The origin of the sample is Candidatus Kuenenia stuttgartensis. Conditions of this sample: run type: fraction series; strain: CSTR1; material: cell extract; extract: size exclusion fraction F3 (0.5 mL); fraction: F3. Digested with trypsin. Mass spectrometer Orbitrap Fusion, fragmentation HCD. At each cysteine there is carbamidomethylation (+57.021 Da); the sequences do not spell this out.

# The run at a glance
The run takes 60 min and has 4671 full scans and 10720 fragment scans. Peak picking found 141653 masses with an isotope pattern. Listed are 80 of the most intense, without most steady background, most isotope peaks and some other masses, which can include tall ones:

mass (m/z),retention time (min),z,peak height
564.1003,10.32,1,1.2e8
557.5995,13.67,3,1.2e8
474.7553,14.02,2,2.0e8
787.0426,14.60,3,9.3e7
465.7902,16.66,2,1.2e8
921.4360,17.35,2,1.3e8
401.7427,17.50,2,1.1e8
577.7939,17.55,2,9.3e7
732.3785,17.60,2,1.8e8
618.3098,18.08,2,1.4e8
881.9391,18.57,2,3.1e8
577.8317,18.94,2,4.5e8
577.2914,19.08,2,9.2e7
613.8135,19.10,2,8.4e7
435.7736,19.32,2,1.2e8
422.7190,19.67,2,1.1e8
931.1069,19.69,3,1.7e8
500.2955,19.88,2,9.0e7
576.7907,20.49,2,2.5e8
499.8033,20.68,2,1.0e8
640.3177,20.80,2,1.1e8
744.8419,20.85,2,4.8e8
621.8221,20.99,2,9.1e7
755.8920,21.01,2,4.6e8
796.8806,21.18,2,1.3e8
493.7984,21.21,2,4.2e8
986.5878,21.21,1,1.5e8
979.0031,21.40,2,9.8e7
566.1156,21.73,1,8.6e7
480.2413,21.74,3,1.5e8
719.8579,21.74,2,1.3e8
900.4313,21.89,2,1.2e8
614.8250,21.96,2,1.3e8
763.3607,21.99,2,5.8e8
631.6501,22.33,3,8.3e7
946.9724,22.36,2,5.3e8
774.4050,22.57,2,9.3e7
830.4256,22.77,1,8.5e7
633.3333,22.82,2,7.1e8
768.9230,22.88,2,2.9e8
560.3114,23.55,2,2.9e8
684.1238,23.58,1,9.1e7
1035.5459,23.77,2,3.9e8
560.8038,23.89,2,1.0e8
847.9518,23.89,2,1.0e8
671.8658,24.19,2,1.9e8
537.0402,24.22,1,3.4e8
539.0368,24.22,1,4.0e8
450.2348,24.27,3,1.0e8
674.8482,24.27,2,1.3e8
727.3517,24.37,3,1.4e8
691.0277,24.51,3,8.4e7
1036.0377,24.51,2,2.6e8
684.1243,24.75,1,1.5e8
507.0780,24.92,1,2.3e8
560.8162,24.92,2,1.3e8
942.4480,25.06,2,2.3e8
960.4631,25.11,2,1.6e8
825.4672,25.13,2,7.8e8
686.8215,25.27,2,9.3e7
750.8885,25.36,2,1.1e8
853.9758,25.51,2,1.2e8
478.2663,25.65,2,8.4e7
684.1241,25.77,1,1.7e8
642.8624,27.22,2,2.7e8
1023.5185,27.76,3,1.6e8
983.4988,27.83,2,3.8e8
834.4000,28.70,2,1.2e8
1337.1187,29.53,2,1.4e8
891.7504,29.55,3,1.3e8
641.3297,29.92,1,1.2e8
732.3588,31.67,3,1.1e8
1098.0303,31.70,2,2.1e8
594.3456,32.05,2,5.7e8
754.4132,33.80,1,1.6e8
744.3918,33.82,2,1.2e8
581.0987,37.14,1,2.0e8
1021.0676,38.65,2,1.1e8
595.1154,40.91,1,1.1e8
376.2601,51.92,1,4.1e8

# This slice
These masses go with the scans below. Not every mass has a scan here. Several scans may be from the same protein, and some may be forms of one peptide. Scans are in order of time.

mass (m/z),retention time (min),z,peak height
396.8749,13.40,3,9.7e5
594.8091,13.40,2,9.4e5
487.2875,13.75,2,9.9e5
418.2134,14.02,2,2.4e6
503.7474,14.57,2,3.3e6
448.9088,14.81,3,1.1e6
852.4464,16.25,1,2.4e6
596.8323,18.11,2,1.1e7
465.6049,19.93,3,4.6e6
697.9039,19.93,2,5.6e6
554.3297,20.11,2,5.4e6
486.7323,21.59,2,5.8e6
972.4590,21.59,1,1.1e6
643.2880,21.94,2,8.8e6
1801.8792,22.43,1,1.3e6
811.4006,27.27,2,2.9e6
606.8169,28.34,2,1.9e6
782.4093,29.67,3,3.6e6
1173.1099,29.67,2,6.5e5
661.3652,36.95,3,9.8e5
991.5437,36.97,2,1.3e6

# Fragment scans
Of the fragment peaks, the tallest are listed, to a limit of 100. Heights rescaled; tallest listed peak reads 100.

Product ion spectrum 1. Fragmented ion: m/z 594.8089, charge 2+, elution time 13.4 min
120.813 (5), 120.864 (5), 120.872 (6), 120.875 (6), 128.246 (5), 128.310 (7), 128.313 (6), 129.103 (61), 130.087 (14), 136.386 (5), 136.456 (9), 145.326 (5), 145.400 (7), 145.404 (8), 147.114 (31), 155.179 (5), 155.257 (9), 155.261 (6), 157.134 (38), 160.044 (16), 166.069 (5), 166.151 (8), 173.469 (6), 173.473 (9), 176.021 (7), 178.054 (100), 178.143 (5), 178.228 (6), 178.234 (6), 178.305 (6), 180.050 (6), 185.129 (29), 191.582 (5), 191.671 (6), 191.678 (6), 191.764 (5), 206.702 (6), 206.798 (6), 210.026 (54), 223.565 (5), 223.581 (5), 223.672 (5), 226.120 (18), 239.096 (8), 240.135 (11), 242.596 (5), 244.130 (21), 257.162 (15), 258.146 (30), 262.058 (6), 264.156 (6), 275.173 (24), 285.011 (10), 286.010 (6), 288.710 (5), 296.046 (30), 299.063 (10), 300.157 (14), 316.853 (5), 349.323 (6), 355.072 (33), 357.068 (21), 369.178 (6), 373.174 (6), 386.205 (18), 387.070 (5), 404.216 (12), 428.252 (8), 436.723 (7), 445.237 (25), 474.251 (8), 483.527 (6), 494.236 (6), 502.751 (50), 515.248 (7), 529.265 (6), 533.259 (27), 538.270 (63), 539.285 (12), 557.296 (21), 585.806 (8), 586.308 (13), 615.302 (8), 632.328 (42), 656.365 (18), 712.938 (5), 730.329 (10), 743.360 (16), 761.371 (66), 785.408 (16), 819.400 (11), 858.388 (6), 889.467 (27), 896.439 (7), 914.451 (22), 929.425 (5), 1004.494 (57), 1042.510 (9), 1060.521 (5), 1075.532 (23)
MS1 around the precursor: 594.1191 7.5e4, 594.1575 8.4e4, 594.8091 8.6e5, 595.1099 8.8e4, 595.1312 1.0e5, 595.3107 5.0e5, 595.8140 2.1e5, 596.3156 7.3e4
Annotation:
y1 +K	147.114
y2 +Q	275.173
y3 +E	404.216
y4 +E	533.259
y5 +V	632.328
y6 +E	761.371
y7 +K	889.467
y7^2	445.237
y8 +D	1004.494
y8^2	502.751
y9 +A	1075.532
y9^2	538.270
b2 +LA	185.129
b3 +D	300.157
b4 +K	428.252
b5 +E	557.296
b6 +V	656.365
b7 +E	785.408
b8 +E	914.451
b9 +Q	1042.510
y1-H2O	129.103
y1-NH3	130.087
y2-H2O	257.162
y2-NH3	258.146
y3-H2O	386.205
y4-H2O	515.248
y5-NH3	615.302
y6-H2O	743.360
y7-NH3^2	436.723
y8-NH3^2	494.236
y9-H2O^2	529.265
b5-H2O	539.285
b8-H2O	896.439
a2	157.134
precursor-H2O^2	585.806
int. DK	244.130
int. DKE	373.174
Best match: LADKEVEEQK
P(correct): 0.99
Protein: SPFH domain / Band 7 family protein (KsCSTR_06150, Q1PZW6, Kuenenia stuttgartiensis)

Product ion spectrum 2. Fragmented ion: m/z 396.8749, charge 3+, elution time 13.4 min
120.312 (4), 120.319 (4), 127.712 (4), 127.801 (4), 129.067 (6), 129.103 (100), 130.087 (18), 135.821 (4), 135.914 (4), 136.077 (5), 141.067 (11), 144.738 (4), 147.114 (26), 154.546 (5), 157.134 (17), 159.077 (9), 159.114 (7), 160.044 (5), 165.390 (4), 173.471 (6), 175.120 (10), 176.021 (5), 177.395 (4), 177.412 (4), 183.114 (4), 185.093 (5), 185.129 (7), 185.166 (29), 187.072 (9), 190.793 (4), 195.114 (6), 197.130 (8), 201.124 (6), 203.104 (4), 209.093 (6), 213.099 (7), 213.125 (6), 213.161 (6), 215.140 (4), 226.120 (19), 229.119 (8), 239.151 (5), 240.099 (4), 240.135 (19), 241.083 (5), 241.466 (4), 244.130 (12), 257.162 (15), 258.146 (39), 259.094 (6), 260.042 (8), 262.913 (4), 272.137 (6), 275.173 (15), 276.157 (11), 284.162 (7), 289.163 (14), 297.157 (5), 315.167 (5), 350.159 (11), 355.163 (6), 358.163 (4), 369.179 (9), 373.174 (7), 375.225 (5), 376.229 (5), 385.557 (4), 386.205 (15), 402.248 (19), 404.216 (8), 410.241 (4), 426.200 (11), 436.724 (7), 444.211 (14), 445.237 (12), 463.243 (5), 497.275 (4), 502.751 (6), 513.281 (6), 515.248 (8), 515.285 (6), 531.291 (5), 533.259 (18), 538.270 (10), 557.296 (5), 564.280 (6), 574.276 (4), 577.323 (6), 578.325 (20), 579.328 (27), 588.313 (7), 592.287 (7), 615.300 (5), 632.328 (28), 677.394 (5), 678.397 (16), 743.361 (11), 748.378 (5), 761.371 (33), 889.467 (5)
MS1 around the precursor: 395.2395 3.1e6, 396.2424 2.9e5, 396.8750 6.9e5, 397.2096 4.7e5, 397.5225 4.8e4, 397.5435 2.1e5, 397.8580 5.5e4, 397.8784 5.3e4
The same neutral mass as scan 1, in a different charge state and at about the same time. Shared peaks include that scan's y3, y4, y5, y6, y7, y7^2, y8^2 and y9^2.
Annotation:
y1 +K	147.114
y2 +Q	275.173
y3 +E	404.216
y4 +E	533.259
y5 +V	632.328
y6 +E	761.371
y7 +K	889.467
y7^2	445.237
y8^2 +D	502.751
y9^2 +A	538.270
b2 +LA	185.129
b5 +DKE	557.296
y1-H2O	129.103
y1-NH3	130.087
y2-H2O	257.162
y2-NH3	258.146
y3-H2O	386.205
y4-H2O	515.248
y5-NH3	615.300
y6-H2O	743.361
y7-NH3^2	436.724
b4-H2O	410.241
a2	157.134
int. ADK	315.167
int. DKE-H2O	355.163
int. EVE	358.163
int. DKE	373.174
int. ADKE	444.211
Best match: LADKEVEEQK
P(correct): 0.99
Protein: SPFH domain / Band 7 family protein (KsCSTR_06150, Q1PZW6, Kuenenia stuttgartiensis)

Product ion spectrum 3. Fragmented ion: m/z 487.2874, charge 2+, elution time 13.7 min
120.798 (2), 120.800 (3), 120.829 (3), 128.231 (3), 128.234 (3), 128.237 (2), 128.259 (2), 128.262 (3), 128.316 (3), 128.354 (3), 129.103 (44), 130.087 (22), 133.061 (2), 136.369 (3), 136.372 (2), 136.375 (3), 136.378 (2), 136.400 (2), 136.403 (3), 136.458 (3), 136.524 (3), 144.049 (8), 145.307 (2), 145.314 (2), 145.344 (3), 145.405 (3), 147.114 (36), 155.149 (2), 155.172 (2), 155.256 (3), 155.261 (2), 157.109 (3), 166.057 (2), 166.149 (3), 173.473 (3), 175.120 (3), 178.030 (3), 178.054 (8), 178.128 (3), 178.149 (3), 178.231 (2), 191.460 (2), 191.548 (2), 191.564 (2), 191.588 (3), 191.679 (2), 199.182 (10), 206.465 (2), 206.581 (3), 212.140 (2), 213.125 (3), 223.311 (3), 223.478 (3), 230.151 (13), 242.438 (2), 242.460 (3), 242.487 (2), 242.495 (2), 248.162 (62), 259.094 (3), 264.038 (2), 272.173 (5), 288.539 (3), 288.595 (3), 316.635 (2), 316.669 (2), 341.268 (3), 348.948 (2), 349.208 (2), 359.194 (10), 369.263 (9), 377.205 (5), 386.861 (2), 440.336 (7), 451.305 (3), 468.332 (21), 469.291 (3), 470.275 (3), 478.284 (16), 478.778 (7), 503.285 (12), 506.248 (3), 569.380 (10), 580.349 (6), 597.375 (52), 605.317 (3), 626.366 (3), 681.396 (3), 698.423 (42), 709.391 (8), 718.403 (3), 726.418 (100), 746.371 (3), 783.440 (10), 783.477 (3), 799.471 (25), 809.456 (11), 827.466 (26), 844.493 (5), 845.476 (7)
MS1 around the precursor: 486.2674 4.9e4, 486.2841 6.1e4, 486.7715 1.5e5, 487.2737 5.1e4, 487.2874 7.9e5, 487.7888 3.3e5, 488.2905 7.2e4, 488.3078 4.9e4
Annotation:
y1 +K	147.114
y2 +T	248.162
y3 +E	377.205
y4 +E	506.248
y5 +V	605.317
y6 +I	718.403
b3 +RVI	369.263
b4 +V	468.332
b5 +E	597.375
b6 +E	726.418
b7 +T	827.466
y1-H2O	129.103
y1-NH3	130.087
y2-H2O	230.151
y3-H2O	359.194
b4-NH3	451.305
b5-NH3	580.349
b6-NH3	709.391
b7-H2O	809.456
a3	341.268
a4	440.336
a5	569.380
a6	698.423
a7	799.471
precursor-H2O^2	478.284
precursor-NH3^2	478.778
int. EE	259.094
Best match: RVIVEETK
P(correct): 0.99
Protein: SPFH domain / Band 7 family protein (KsCSTR_06150, Q1PZW6, Kuenenia stuttgartiensis)

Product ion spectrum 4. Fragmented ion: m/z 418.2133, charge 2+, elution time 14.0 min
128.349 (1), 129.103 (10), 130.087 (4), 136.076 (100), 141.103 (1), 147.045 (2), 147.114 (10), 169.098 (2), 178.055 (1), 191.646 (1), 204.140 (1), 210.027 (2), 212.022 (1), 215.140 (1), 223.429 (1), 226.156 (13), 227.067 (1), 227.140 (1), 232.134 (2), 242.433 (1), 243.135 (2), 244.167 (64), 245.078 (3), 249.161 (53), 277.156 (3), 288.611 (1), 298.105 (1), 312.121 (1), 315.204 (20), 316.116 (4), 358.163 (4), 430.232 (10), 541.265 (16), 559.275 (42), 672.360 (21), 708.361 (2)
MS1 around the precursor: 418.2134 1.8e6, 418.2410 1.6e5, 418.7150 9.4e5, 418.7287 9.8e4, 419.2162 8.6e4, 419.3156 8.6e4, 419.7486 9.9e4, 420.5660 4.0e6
Annotation:
y1 +K	147.114
y2 +P	244.167
y3 +A	315.204
y4 +D	430.232
y5 +E	559.275
y6 +I	672.360
b2 +YI	277.156
y1-H2O	129.103
y1-NH3	130.087
y2-H2O	226.156
y2-NH3	227.140
y5-H2O	541.265
a2	249.161
int. AP-CO	141.103
int. AP	169.098
int. IE-CO	215.140
int. ED-H2O	227.067
int. IE	243.135
int. ED	245.078
int. EDA-H2O	298.105
int. EDA	316.116
int. IED	358.163
Y immonium	136.076
Best match: YIEDAPK
P(correct): 0.99
Protein: SPFH domain / Band 7 family protein (KsCSTR_06150, Q1PZW6, Kuenenia stuttgartiensis)

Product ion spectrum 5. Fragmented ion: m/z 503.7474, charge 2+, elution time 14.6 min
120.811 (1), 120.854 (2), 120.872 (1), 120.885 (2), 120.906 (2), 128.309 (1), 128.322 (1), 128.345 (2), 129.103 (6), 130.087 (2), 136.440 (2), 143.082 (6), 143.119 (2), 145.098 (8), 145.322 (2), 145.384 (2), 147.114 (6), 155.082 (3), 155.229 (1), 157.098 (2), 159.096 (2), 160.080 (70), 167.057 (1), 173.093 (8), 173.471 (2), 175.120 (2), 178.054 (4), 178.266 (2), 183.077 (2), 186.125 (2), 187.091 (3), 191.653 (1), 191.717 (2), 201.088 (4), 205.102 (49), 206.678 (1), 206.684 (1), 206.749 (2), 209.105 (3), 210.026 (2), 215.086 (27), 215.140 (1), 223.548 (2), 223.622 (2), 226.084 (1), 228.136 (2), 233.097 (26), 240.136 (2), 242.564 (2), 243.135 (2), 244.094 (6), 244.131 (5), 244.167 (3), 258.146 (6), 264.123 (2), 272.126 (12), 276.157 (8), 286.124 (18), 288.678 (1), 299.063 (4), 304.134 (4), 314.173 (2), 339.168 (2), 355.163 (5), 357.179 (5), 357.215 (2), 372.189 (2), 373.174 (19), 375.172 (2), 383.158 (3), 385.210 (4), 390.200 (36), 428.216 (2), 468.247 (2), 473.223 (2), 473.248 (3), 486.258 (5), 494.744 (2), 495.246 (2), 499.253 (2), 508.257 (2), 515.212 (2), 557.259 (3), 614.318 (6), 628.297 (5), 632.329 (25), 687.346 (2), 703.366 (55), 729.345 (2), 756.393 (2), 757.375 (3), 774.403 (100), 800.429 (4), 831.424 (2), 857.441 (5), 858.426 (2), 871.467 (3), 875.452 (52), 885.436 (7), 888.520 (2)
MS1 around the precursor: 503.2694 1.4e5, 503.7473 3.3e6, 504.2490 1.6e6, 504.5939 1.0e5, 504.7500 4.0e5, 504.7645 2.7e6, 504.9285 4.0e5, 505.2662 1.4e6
Annotation:
y1 +K	147.114
y2 +E	276.157
y3 +N	390.200
y5 +EI	632.329
y6 +A	703.366
y7 +A	774.403
y8 +T	875.452
b2 +MT	233.097
b3 +A	304.134
b4 +A	375.172
y1-H2O	129.103
y1-NH3	130.087
y2-H2O	258.146
y3-H2O	372.189
y3-NH3	373.174
y4-NH3	486.258
y5-H2O	614.318
y7-H2O	756.393
y7-NH3	757.375
y8-H2O	857.441
y8-NH3	858.426
b2-H2O	215.086
b3-H2O	286.124
a2	205.102
precursor-H2O^2	494.744
int. AA	143.082
int. TA-CO	145.098
int. TA-H2O	155.082
int. TA	173.093
int. AE-H2O	183.077
int. AE	201.088
int. EI-CO	215.140
int. NE-H2O	226.084
int. IN	228.136
int. EI	243.135
int. NE	244.094
int. TAA	244.131
int. AAE	272.126
int. AEI	314.173
int. EIN-H2O	339.168
int. EIN	357.179
int. AAEI	385.210
int. AEIN	428.216
precursor-H2O^2 M+1	495.246
Best match: MTAAEINEK
P(correct): 0.99
Protein: SPFH domain / Band 7 family protein (KsCSTR_06150, Q1PZW6, Kuenenia stuttgartiensis)

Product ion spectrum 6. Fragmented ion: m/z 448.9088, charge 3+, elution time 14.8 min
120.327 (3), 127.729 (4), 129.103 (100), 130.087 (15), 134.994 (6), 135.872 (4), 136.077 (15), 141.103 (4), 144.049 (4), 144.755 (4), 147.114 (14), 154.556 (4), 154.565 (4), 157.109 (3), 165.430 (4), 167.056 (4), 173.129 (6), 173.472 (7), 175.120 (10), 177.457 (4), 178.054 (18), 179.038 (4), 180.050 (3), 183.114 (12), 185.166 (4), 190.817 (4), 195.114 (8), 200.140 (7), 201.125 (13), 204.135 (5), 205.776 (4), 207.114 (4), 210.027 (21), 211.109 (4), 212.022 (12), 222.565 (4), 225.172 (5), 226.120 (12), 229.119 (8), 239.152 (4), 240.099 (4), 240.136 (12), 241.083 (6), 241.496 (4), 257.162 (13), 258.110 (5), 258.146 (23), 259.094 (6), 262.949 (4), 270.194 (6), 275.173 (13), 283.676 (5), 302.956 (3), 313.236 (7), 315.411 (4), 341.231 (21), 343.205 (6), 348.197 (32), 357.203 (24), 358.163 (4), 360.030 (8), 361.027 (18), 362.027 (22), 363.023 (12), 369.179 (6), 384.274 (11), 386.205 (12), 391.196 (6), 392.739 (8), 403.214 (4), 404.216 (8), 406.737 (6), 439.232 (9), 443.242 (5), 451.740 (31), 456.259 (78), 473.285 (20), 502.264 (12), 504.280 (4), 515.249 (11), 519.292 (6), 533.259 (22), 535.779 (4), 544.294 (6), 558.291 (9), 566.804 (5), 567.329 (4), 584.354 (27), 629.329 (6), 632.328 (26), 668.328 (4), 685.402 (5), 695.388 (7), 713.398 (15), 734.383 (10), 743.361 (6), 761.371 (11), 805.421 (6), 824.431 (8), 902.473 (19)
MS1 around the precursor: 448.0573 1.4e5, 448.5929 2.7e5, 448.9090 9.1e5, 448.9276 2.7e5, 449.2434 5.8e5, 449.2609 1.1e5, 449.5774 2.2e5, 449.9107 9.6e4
Compared with scan 1, the neutral mass is about 156.10 Da heavier. Shared peaks include that scan's y1, y2, y3, y4, y5 and y6. Moved by the same mass: that scan's b2 to 341.231 (b3 here), b3 to 456.259 (b4 here), b4 to 584.354 (b5 here), b5 to 713.398 (b6 here).
Annotation:
y1 +K	147.114
y2 +Q	275.173
y3 +E	404.216
y4 +E	533.259
y5 +V	632.328
y6 +E	761.371
b2 +RL	270.194
b3 +A	341.231
b4 +D	456.259
b5 +K	584.354
b6 +E	713.398
b6^2	357.203
b7^2 +V	406.737
b9^2 +EE	535.779
y1-H2O	129.103
y1-NH3	130.087
y2-H2O	257.162
y2-NH3	258.146
y3-H2O	386.205
y4-H2O	515.249
y6-H2O	743.361
b4-NH3	439.232
b5-NH3	567.329
b5-H2O^2	283.676
b6-H2O	695.388
b6-H2O^2	348.197
a3	313.236
a6	685.402
int. EVE	358.163
Best match: RLADKEVEEQK
P(correct): 0.99
Protein: SPFH domain / Band 7 family protein (KsCSTR_06150, Q1PZW6, Kuenenia stuttgartiensis)

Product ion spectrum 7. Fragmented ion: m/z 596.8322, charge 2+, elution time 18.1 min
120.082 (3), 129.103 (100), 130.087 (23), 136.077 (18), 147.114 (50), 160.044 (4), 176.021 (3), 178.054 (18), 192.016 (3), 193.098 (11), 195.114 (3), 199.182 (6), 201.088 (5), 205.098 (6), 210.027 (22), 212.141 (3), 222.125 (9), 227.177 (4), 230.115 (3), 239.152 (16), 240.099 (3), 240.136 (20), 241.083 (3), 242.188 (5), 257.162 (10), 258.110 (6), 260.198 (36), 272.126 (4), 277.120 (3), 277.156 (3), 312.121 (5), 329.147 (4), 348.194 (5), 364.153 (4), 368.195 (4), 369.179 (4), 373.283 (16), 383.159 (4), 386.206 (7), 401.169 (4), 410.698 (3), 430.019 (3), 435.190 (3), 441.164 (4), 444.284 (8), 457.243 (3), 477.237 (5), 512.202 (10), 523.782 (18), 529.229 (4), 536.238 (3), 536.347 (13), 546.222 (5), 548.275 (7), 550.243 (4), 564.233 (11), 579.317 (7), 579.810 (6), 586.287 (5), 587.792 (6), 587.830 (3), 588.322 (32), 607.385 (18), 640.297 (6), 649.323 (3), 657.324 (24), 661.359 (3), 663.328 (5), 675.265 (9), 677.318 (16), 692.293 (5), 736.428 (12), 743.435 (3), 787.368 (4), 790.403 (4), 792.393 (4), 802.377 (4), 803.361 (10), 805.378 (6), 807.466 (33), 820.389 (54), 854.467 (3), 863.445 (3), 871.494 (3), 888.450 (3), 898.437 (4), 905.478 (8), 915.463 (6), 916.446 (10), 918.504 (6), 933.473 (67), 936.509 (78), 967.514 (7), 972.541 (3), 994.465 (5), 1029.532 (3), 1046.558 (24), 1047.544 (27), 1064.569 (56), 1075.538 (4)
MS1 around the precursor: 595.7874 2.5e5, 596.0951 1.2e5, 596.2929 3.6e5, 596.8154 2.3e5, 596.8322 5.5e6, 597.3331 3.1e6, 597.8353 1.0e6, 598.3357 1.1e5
Annotation:
y1 +K	147.114
y2 +I	260.198
y3 +L	373.283
y4 +Y	536.347
y5 +A	607.385
y6 +E	736.428
y7 +A	807.466
y8 +E	936.509
y9 +Q	1064.569
b2 +KQ	257.162
b3 +E	386.206
b4 +A	457.243
b5 +E	586.287
b6 +A	657.324
b7 +Y	820.389
b7^2	410.698
b8 +L	933.473
b9 +I	1046.558
b9^2	523.782
y1-H2O	129.103
y1-NH3	130.087
y2-H2O	242.188
y8-H2O	918.504
y9-NH3	1047.544
b2-H2O	239.152
b2-NH3	240.136
b3-H2O	368.195
b3-NH3	369.179
b6-NH3	640.297
b7-H2O	802.377
b7-NH3	803.361
b8-H2O	915.463
b8-NH3	916.446
b9-NH3	1029.532
a7	792.393
a8	905.478
precursor-H2O^2	587.830
precursor-NH3^2	588.322
int. LI-CO	199.182
int. EA	201.088
int. LI	227.177
int. QE-CO	230.115
int. QE-H2O	240.099
int. QE	258.110
int. AEA	272.126
int. YL	277.156
int. QEA	329.147
int. AYL	348.194
int. EAY	364.153
int. EAEA	401.169
int. AEAY	435.190
int. EAYL	477.237
Y immonium	136.077
Best match: KQEAEAYLIK
P(correct): 0.99
Protein: SPFH domain / Band 7 family protein (KsCSTR_06150, Q1PZW6, Kuenenia stuttgartiensis)

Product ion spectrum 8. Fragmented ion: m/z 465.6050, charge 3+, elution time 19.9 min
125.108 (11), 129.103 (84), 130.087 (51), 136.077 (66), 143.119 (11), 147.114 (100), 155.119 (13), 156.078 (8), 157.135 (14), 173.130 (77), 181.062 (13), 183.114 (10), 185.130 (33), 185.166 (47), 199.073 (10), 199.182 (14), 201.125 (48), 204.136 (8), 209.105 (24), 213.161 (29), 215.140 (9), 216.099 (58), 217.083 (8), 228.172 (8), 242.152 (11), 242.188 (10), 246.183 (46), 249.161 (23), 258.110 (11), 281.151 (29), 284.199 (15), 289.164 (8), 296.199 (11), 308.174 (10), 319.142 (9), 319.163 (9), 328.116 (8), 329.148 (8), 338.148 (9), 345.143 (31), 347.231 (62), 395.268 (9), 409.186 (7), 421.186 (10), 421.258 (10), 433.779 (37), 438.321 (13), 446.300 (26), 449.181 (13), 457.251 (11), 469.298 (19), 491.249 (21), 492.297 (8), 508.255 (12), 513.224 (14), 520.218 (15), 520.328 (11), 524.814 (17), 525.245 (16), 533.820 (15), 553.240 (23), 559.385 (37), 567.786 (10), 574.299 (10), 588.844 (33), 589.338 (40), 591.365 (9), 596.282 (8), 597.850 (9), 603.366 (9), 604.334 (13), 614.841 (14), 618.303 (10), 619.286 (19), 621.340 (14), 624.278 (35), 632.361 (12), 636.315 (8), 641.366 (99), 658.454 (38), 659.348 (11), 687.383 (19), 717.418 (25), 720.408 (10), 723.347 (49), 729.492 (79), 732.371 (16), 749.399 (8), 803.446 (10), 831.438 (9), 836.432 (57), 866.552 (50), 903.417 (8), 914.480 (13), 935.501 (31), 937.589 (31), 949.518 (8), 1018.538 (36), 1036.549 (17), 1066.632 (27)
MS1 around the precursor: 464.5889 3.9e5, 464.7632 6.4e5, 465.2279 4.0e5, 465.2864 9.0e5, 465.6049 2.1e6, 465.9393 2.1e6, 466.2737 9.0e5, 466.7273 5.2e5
Annotation:
y1 +K	147.114
y2 +V	246.183
y3 +T	347.231
y4 +V	446.300
y5 +L	559.385
y6 +V	658.454
y7 +A	729.492
y8 +H	866.552
y8^2	433.779
y9 +A	937.589
y9^2	469.298
y10 +E	1066.632
y10^2	533.820
y11^2 +Q	597.850
y12^2 +S	641.366
b2 +LS	201.125
b8	836.432
b9 +L	949.518
y1-H2O	129.103
y1-NH3	130.087
y2-H2O	228.172
y4-NH3^2	215.140
y10-H2O^2	524.814
y11-H2O^2	588.844
y11-NH3^2	589.338
y12-H2O^2	632.361
b2-H2O	183.114
a2	173.130
int. VL-CO	185.166
int. AH	209.105
int. VL	213.161
int. SQ	216.099
int. QE	258.110
int. AVL	284.199
int. HAV	308.174
int. QEA	329.148
int. EAH	338.148
int. SQE	345.143
int. EAHA	409.186
int. HAVL	421.258
Best match: LSQEAHAVLVTVK
P(correct): 0.99
Protein: SPFH domain / Band 7 family protein (KsCSTR_06150, Q1PZW6, Kuenenia stuttgartiensis)

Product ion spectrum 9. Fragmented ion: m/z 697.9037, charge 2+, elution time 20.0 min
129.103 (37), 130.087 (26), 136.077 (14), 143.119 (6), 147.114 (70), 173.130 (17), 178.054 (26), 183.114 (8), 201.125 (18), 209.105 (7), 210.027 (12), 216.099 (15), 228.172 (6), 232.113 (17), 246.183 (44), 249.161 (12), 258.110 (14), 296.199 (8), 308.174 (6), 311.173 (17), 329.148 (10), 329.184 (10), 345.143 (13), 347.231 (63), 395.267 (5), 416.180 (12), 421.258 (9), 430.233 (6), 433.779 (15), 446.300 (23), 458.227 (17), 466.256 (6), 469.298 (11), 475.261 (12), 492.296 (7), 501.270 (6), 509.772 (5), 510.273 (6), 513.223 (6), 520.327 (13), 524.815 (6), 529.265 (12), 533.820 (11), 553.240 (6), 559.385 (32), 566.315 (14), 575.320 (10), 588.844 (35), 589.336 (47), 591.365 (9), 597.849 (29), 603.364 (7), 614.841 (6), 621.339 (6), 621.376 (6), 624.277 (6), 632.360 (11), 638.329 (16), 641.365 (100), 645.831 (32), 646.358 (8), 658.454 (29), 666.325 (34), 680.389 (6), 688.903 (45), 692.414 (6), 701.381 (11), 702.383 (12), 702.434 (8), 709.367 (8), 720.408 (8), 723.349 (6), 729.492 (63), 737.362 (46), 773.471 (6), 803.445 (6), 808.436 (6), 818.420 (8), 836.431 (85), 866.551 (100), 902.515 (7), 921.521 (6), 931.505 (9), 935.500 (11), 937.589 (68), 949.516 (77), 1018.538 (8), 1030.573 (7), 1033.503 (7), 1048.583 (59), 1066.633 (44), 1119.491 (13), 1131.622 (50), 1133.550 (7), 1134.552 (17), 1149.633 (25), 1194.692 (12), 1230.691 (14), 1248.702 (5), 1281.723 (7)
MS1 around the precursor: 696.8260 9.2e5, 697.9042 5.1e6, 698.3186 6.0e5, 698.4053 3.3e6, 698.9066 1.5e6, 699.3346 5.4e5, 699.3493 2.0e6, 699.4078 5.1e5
The same neutral mass as scan 8, at another charge and at about the same time. Shared peaks include that scan's y8, y8^2, y9, y9^2, y10, y10^2, y11^2 and y12^2.
Annotation:
y1 +K	147.114
y2 +V	246.183
y3 +T	347.231
y4 +V	446.300
y5 +L	559.385
y6 +V	658.454
y7 +A	729.492
y8 +H	866.551
y8^2	433.779
y9 +A	937.589
y9^2	469.298
y10 +E	1066.633
y10^2	533.820
y11 +Q	1194.692
y11^2	597.849
y12 +S	1281.723
y12^2	641.365
b2 +LS	201.125
b3 +Q	329.184
b4 +E	458.227
b5 +A	529.265
b6 +H	666.325
b7 +A	737.362
b8 +V	836.431
b9 +L	949.516
b9^2	475.261
b10 +V	1048.583
b11 +T	1149.633
b11^2	575.320
b12 +V	1248.702
y1-H2O	129.103
y1-NH3	130.087
y2-H2O	228.172
y10-H2O^2	524.815
y11-H2O^2	588.844
y11-NH3^2	589.336
y12-H2O^2	632.360
b2-H2O	183.114
b3-H2O	311.173
b8-H2O	818.420
b9-H2O	931.505
b9-H2O^2	466.256
b10-H2O	1030.573
b11-H2O	1131.622
b11-H2O^2	566.315
b12-H2O	1230.691
a2	173.130
a4	430.233
a5	501.270
a6	638.329
a7	709.367
a8	808.436
a9	921.521
precursor-H2O^2	688.903
int. AH	209.105
int. SQ	216.099
int. QE	258.110
int. HAV	308.174
int. QEA	329.148
int. SQE	345.143
int. SQEA	416.180
int. HAVL	421.258
Best match: LSQEAHAVLVTVK
P(correct): 0.99
Protein: SPFH domain / Band 7 family protein (KsCSTR_06150, Q1PZW6, Kuenenia stuttgartiensis)

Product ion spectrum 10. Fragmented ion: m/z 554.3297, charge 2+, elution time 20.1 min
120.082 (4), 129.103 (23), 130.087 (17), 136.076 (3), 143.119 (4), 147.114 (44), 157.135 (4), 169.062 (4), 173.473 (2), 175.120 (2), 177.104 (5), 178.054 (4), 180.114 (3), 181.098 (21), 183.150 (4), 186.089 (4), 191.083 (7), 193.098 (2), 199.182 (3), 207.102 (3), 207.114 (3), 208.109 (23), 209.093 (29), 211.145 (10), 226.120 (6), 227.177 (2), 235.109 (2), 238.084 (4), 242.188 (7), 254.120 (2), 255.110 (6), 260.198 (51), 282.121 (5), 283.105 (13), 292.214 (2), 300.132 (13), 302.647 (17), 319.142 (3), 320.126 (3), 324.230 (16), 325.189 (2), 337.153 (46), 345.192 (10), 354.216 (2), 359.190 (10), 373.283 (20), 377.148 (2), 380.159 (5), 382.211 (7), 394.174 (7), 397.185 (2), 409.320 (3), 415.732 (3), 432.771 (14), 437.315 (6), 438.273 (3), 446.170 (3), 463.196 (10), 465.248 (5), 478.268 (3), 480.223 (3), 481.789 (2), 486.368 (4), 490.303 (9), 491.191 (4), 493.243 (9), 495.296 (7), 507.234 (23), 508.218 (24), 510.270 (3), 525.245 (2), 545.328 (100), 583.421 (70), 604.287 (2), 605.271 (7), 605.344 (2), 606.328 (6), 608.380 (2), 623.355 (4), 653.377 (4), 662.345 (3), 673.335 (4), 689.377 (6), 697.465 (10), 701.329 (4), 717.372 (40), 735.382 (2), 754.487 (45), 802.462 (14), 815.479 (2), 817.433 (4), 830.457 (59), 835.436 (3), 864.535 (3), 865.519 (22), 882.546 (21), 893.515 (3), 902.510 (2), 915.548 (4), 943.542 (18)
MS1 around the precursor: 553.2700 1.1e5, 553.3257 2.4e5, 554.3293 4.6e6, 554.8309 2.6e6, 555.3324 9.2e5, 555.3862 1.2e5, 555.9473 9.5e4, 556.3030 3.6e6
Annotation:
y1 +K	147.114
y2 +I	260.198
y3 +I	373.283
y4 +L	486.368
y5 +P	583.421
y5^2	292.214
y6 +N	697.465
y7 +G	754.487
y8 +Q	882.546
y9^2 +P	490.303
b2 +QP	226.120
b5 +QGN	525.245
b7 +PL	735.382
y1-H2O	129.103
y1-NH3	130.087
y2-H2O	242.188
y8-NH3	865.519
y9-NH3^2	481.789
b2-H2O	208.109
b2-NH3	209.093
b3-NH3	337.153
b4-NH3	394.174
b5-H2O	507.234
b5-NH3	508.218
b6-H2O	604.287
b6-NH3	605.271
b7-H2O	717.372
b8-H2O	830.457
b9-H2O	943.542
precursor-H2O^2	545.328
int. PL-CO	183.150
int. QG	186.089
int. LI-CO	199.182
int. PL	211.145
int. LI	227.177
int. QGN	300.132
int. PLI	324.230
int. NPL	325.189
int. GNPL	382.211
int. PQGN	397.185
int. PLII	437.315
int. NPLI	438.273
Best match: QPQGNPLIIK
P(correct): 0.99
Protein: SPFH domain / Band 7 family protein (KsCSTR_06150, Q1PZW6, Kuenenia stuttgartiensis)

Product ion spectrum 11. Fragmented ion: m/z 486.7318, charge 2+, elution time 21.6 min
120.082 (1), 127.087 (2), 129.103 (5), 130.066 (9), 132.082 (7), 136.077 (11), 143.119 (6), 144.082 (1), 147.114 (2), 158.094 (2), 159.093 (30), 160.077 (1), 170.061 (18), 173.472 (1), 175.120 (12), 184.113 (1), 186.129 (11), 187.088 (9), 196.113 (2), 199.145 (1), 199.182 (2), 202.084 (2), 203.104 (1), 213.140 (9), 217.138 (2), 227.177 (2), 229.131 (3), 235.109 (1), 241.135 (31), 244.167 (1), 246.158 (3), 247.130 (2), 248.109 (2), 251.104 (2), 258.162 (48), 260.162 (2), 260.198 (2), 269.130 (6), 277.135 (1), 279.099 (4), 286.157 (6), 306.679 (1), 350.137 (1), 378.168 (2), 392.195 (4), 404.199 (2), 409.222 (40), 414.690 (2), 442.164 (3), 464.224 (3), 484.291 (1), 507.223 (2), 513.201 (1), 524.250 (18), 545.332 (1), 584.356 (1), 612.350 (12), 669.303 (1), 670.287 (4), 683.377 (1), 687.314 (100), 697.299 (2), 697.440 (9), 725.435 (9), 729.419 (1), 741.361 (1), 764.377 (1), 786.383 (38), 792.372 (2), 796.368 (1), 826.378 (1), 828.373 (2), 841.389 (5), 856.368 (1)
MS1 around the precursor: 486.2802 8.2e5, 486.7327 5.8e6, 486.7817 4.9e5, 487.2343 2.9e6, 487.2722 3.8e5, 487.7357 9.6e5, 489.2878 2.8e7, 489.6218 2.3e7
Annotation:
y1 +R	175.120
y2 +A	246.158
y3 +Y	409.222
y4 +D	524.250
y5 +Y	687.314
y6 +V	786.383
b2 +WV	286.157
y1-NH3	158.094
y2-NH3	229.131
y3-NH3	392.195
y4-NH3	507.223
y5-H2O	669.303
y5-NH3	670.287
a2	258.162
int. YA	235.109
int. YD-CO	251.104
int. YD	279.099
int. DYA	350.137
int. VYD	378.168
int. YDY	442.164
int. YDYA	513.201
Y immonium	136.077
W immonium	159.093
Best match: WVYDYAR
P(correct): 0.99
Protein: SPFH domain / Band 7 family protein (KsCSTR_06150, Q1PZW6, Kuenenia stuttgartiensis)

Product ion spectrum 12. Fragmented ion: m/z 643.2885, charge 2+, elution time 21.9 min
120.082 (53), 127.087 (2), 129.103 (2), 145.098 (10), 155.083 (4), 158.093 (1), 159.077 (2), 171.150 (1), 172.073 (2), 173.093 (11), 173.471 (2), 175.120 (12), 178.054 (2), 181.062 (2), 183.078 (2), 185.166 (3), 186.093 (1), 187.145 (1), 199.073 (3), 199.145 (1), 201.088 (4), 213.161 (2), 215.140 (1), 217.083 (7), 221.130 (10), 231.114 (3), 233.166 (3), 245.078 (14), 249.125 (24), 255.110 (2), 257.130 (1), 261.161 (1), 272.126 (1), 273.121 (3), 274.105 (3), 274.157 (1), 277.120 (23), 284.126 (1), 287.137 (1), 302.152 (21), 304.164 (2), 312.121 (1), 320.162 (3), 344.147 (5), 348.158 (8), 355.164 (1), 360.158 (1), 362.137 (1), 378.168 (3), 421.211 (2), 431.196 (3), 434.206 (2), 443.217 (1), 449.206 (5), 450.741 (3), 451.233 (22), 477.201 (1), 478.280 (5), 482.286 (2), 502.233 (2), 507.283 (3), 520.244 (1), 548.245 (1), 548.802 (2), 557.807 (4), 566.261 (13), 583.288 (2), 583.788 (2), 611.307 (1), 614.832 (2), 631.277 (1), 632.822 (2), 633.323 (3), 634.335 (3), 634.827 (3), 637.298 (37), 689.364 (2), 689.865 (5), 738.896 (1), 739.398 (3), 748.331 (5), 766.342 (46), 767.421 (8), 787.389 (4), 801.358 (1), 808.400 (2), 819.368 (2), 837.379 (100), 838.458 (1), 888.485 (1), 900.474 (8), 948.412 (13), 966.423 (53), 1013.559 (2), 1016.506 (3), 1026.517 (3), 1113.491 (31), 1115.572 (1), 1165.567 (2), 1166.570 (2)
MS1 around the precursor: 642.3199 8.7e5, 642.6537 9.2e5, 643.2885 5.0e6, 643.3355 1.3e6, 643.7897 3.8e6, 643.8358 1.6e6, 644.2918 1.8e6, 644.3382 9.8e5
Annotation:
y1 +R	175.120
y2 +E	304.164
y3 +F	451.233
y4 +D	566.261
y5 +A	637.298
y6 +E	766.342
y7 +A	837.379
y8 +E	966.423
y9 +F	1113.491
b2 +AT	173.093
b3 +F	320.162
b4 +E	449.206
b5 +A	520.244
y1-NH3	158.093
y2-NH3	287.137
y3-NH3	434.206
y4-H2O	548.245
y6-H2O	748.331
y7-H2O	819.368
y8-H2O	948.412
b2-H2O	155.083
b3-H2O	302.152
b4-H2O	431.196
b5-H2O	502.233
b6-H2O	631.277
a2	145.098
a4	421.211
int. EA-H2O	183.078
int. EA	201.088
int. TF-CO	221.130
int. TF-H2O	231.114
int. TF	249.125
int. AEA	272.126
int. FE	277.120
int. FEA	348.158
int. TFE-H2O	360.158
int. TFE	378.168
int. FEAE	477.201
F immonium	120.082
Best match: ATFEAEADFER
P(correct): 0.99
Protein: SPFH domain / Band 7 family protein (KsCSTR_06150, Q1PZW6, Kuenenia stuttgartiensis)

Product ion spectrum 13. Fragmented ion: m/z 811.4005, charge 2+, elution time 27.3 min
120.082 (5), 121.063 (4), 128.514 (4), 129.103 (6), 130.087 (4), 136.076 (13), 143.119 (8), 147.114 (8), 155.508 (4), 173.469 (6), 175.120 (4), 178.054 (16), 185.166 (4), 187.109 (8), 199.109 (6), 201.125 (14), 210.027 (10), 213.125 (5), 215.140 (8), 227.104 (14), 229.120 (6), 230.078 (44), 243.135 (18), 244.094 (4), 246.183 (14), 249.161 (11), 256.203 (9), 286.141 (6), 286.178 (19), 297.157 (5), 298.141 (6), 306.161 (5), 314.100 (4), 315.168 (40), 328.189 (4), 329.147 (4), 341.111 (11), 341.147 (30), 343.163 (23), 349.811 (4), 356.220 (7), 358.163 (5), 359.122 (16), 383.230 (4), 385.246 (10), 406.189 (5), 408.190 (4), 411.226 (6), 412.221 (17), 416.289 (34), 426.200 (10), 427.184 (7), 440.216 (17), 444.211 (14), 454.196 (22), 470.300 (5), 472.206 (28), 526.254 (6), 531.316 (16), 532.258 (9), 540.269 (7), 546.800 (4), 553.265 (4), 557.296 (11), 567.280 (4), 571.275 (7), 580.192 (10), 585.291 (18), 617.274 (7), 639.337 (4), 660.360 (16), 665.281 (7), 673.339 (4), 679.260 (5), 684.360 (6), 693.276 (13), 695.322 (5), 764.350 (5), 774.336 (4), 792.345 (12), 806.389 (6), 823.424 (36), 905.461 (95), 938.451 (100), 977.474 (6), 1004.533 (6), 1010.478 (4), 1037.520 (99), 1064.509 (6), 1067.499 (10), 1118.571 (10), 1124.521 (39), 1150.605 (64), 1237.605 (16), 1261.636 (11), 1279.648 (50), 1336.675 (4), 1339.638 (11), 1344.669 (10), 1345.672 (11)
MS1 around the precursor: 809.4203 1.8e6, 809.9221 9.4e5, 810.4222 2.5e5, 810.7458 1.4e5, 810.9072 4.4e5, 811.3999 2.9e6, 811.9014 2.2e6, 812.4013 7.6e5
Annotation:
y1 +K	147.114
y2 +V	246.183
y4 +GI	416.289
y5 +D	531.316
y6 +E	660.360
y7 +Y	823.424
y8 +D	938.451
y9 +V	1037.520
y10 +L	1150.605
y11 +E	1279.648
b3 +GGD	230.078
b4 +I	343.163
b5 +E	472.206
b6 +L	585.291
b7 +V	684.360
y1-H2O	129.103
y1-NH3	130.087
y11-H2O	1261.636
b5-H2O	454.196
b6-H2O	567.280
a4	315.168
a5	444.211
a6	557.296
int. DI-CO	201.125
int. IE-CO	215.140
int. DI	229.120
int. IE	243.135
int. GDI	286.141
int. LVD	328.189
int. IEL	356.220
int. DIE	358.163
Y immonium	136.076
Best match: GGDIELVDYEDGIVK
P(correct): 0.99
Protein: NIF system FeS cluster assembly NifU C-terminal domain-containing protein (KsCSTR_27240, Q1Q0K4, Kuenenia stuttgartiensis)

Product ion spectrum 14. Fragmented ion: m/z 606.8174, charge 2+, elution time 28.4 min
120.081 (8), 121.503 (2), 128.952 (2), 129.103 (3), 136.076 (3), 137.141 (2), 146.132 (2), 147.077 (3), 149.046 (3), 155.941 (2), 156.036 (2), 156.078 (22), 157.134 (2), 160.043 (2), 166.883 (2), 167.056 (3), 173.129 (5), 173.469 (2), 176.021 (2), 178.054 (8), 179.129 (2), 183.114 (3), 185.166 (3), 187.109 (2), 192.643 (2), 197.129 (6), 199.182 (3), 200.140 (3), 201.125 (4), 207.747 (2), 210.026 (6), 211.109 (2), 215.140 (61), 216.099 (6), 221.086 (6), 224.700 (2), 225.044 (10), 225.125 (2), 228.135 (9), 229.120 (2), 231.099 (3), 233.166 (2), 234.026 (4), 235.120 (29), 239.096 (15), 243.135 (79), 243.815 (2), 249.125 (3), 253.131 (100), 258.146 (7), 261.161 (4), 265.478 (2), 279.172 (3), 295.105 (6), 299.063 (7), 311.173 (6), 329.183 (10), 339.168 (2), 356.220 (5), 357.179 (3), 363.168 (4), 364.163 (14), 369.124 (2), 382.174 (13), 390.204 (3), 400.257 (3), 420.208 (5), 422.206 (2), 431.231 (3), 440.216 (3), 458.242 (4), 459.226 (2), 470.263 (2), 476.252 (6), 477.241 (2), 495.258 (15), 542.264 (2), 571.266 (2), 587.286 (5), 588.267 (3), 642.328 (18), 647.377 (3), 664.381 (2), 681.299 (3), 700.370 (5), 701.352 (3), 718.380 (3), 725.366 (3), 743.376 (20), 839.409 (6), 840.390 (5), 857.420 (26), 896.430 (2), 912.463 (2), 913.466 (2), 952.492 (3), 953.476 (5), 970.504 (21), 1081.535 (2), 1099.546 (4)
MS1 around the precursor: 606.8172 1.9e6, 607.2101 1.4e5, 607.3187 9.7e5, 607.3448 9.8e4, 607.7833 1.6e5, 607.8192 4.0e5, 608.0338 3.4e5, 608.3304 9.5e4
Annotation:
y1 +H	156.078
y2 +P	253.131
y3 +E	382.174
y4 +L	495.258
y5 +F	642.328
y6 +T	743.376
y7 +N	857.420
y8 +I	970.504
y9 +E	1099.546
b2 +LE	243.135
b3 +I	356.220
b4 +N	470.263
b6 +TF	718.380
y2-H2O	235.120
y3-H2O	364.163
y6-H2O	725.366
y7-H2O	839.409
y7-NH3	840.390
y7-H2O^2	420.208
y8-H2O	952.492
y8-NH3	953.476
y9-H2O	1081.535
b2-H2O	225.125
b6-H2O	700.370
b6-NH3	701.352
a2	215.140
int. IN-CO	200.140
int. NT	216.099
int. IN	228.135
int. FL-CO	233.166
int. TF	249.125
int. FL	261.161
int. INT-H2O	311.173
int. INT	329.183
int. EIN-H2O	339.168
int. EIN	357.179
int. NTF	363.168
int. FLE	390.204
int. INTF	476.252
F immonium	120.081
Best match: LEINTFLEPH
P(correct): 0.99
Protein: SPFH domain / Band 7 family protein (KsCSTR_06150, Q1PZW6, Kuenenia stuttgartiensis)

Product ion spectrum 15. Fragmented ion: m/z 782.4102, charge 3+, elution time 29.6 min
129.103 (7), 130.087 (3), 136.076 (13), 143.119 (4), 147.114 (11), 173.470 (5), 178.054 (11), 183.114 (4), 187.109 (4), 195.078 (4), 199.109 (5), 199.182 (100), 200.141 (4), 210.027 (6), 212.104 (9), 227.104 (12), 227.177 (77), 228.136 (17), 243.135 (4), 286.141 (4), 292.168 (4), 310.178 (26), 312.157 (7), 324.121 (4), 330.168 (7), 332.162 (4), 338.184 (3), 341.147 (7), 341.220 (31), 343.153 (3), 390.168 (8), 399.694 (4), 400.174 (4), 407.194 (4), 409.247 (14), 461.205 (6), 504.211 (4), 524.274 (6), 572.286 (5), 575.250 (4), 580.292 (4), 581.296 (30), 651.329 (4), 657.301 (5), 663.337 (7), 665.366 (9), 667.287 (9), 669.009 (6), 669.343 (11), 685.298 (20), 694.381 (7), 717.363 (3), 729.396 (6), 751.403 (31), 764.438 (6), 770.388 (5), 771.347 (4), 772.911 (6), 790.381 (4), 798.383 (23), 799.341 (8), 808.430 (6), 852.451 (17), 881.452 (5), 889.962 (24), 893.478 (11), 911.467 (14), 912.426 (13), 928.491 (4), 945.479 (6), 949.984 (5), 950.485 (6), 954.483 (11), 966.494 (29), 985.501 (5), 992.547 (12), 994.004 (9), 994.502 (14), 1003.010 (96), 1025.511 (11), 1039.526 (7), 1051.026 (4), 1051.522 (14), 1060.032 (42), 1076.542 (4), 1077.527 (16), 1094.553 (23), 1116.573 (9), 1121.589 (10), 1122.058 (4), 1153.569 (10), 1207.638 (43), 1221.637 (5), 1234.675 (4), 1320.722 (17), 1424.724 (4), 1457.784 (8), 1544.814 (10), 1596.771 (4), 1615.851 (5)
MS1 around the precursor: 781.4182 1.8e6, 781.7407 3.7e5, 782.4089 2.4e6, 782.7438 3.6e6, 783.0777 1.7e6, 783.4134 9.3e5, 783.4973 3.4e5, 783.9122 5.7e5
Annotation:
y1 +K	147.114
y2 +Y	310.178
y3 +V	409.247
y4 +D	524.274
y5 +G	581.296
y6 +I	694.381
y7 +G	751.403
y8 +T	852.451
y9 +N	966.494
y10 +Q	1094.553
y11 +I	1207.638
y12 +I	1320.722
y13 +H	1457.784
y13^2	729.396
y14 +S	1544.814
y14^2	772.911
y15 +A	1615.851
y15^2	808.430
y16^2 +Y	889.962
y17^2 +E	954.483
y18^2 +P	1003.010
y18^3	669.009
y19^2 +N	1060.032
y20^2 +L	1116.573
b2 +IL	227.177
b3 +N	341.220
b9	1025.511
y1-H2O	129.103
y1-NH3	130.087
y2-H2O	292.168
y10-H2O	1076.542
y10-NH3	1077.527
y16-NH3^2	881.452
y17-H2O^2	945.479
y18-H2O^2	994.004
y18-NH3^2	994.502
y19-H2O^2	1051.026
y19-NH3^2	1051.522
a2	199.182
int. PE-CO	199.109
int. LN-CO	200.141
int. NP	212.104
int. PE	227.104
int. LN	228.136
int. IGD	286.141
int. SHI	338.184
int. NPE	341.147
int. PEY	390.168
int. PEYA	461.205
int. NPEY	504.211
int. PEYASH	685.298
Y immonium	136.076
y18^3 M+1	669.343
Best match: ILNPEYASHIIQNTGIGDVYK
P(correct): 0.99
Protein: SPFH domain / Band 7 family protein (KsCSTR_06150, Q1PZW6, Kuenenia stuttgartiensis)

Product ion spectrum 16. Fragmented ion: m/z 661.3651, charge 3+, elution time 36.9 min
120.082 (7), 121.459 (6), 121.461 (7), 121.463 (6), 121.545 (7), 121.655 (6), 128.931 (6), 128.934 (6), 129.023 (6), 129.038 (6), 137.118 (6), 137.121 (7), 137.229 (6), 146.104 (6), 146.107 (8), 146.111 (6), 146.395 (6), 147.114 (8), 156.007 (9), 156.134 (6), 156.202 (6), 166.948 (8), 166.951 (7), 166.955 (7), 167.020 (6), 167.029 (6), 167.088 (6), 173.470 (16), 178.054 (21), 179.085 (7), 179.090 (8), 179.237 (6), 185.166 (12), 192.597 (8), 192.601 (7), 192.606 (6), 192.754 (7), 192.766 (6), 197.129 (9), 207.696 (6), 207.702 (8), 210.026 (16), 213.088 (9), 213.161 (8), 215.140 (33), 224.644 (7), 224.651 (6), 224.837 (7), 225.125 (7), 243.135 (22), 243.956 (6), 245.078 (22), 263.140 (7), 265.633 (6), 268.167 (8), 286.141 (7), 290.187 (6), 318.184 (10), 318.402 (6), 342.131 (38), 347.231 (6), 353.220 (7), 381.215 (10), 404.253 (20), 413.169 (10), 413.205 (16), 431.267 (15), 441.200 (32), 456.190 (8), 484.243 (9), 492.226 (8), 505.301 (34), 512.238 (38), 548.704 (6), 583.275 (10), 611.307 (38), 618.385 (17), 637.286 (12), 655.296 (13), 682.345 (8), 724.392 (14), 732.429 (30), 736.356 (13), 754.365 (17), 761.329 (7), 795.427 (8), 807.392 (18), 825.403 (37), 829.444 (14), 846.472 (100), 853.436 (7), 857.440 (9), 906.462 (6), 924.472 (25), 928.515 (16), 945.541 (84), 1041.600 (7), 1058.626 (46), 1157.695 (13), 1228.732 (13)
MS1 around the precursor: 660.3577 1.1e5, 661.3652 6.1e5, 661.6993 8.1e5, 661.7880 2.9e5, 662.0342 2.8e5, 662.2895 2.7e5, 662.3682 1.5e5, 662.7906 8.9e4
Annotation:
y1 +K	147.114
y3 +SI	347.231
y4 +G	404.253
y5 +T	505.301
y6 +L	618.385
y7 +N	732.429
y8 +N	846.472
y9 +V	945.541
y10 +I	1058.626
y11 +V	1157.695
y12 +A	1228.732
b2 +EL	243.135
b6	655.296
b7 +V	754.365
b8 +A	825.403
b9 +V	924.472
y8-NH3	829.444
y9-NH3	928.515
y10-NH3	1041.600
b2-H2O	225.125
b6-H2O	637.286
b7-H2O	736.356
b8-H2O	807.392
b9-H2O	906.462
a2	215.140
int. VI-CO	185.166
int. PD	213.088
int. VI	213.161
int. DE	245.078
int. PDE	342.131
int. APDE	413.169
int. PDEV	441.200
int. PDEVA	512.238
int. PDEVAV	611.307
Best match: ELAPDEVAVIVNNLTGSIK
P(correct): 0.99
Protein: SPFH domain / Band 7 family protein (KsCSTR_06150, Q1PZW6, Kuenenia stuttgartiensis)

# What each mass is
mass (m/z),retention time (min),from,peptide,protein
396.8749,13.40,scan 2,LADKEVEEQK,SPFH domain / Band 7 family protein (Q1PZW6)
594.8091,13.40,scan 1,LADKEVEEQK,SPFH domain / Band 7 family protein (Q1PZW6)
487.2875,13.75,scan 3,RVIVEETK,SPFH domain / Band 7 family protein (Q1PZW6)
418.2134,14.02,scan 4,YIEDAPK,SPFH domain / Band 7 family protein (Q1PZW6)
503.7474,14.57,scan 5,MTAAEINEK,SPFH domain / Band 7 family protein (Q1PZW6)
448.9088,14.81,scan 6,RLADKEVEEQK,SPFH domain / Band 7 family protein (Q1PZW6)
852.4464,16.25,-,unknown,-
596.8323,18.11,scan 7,KQEAEAYLIK,SPFH domain / Band 7 family protein (Q1PZW6)
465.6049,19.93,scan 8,LSQEAHAVLVTVK,SPFH domain / Band 7 family protein (Q1PZW6)
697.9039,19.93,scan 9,LSQEAHAVLVTVK,SPFH domain / Band 7 family protein (Q1PZW6)
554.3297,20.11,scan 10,QPQGNPLIIK,SPFH domain / Band 7 family protein (Q1PZW6)
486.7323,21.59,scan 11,WVYDYAR,SPFH domain / Band 7 family protein (Q1PZW6)
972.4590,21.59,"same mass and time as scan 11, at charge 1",WVYDYAR,SPFH domain / Band 7 family protein (Q1PZW6)
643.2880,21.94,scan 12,ATFEAEADFER,SPFH domain / Band 7 family protein (Q1PZW6)
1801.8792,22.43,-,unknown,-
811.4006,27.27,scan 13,GGDIELVDYEDGIVK,NIF system FeS cluster assembly NifU C-terminal domain-containing protein (Q1Q0K4)
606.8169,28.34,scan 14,LEINTFLEPH,SPFH domain / Band 7 family protein (Q1PZW6)
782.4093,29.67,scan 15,ILNPEYASHIIQNTGIGDVYK,SPFH domain / Band 7 family protein (Q1PZW6)
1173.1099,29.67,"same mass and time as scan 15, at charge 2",ILNPEYASHIIQNTGIGDVYK,SPFH domain / Band 7 family protein (Q1PZW6)
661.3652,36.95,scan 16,ELAPDEVAVIVNNLTGSIK,SPFH domain / Band 7 family protein (Q1PZW6)
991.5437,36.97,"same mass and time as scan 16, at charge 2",ELAPDEVAVIVNNLTGSIK,SPFH domain / Band 7 family protein (Q1PZW6)

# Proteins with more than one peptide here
- Scans 1, 2, 3, 4, 5, 6, 7, 8, 9, 10, 11, 12, 14, 15 and 16: 13 peptides of SPFH domain / Band 7 family protein (KsCSTR_06150, Q1PZW6, Kuenenia stuttgartiensis). These scans cover residues 42-60, 89-107, 123-143, 146-152, 182-191, 217-227, 239-246, 274-307 and 363-369 of its 394 residues.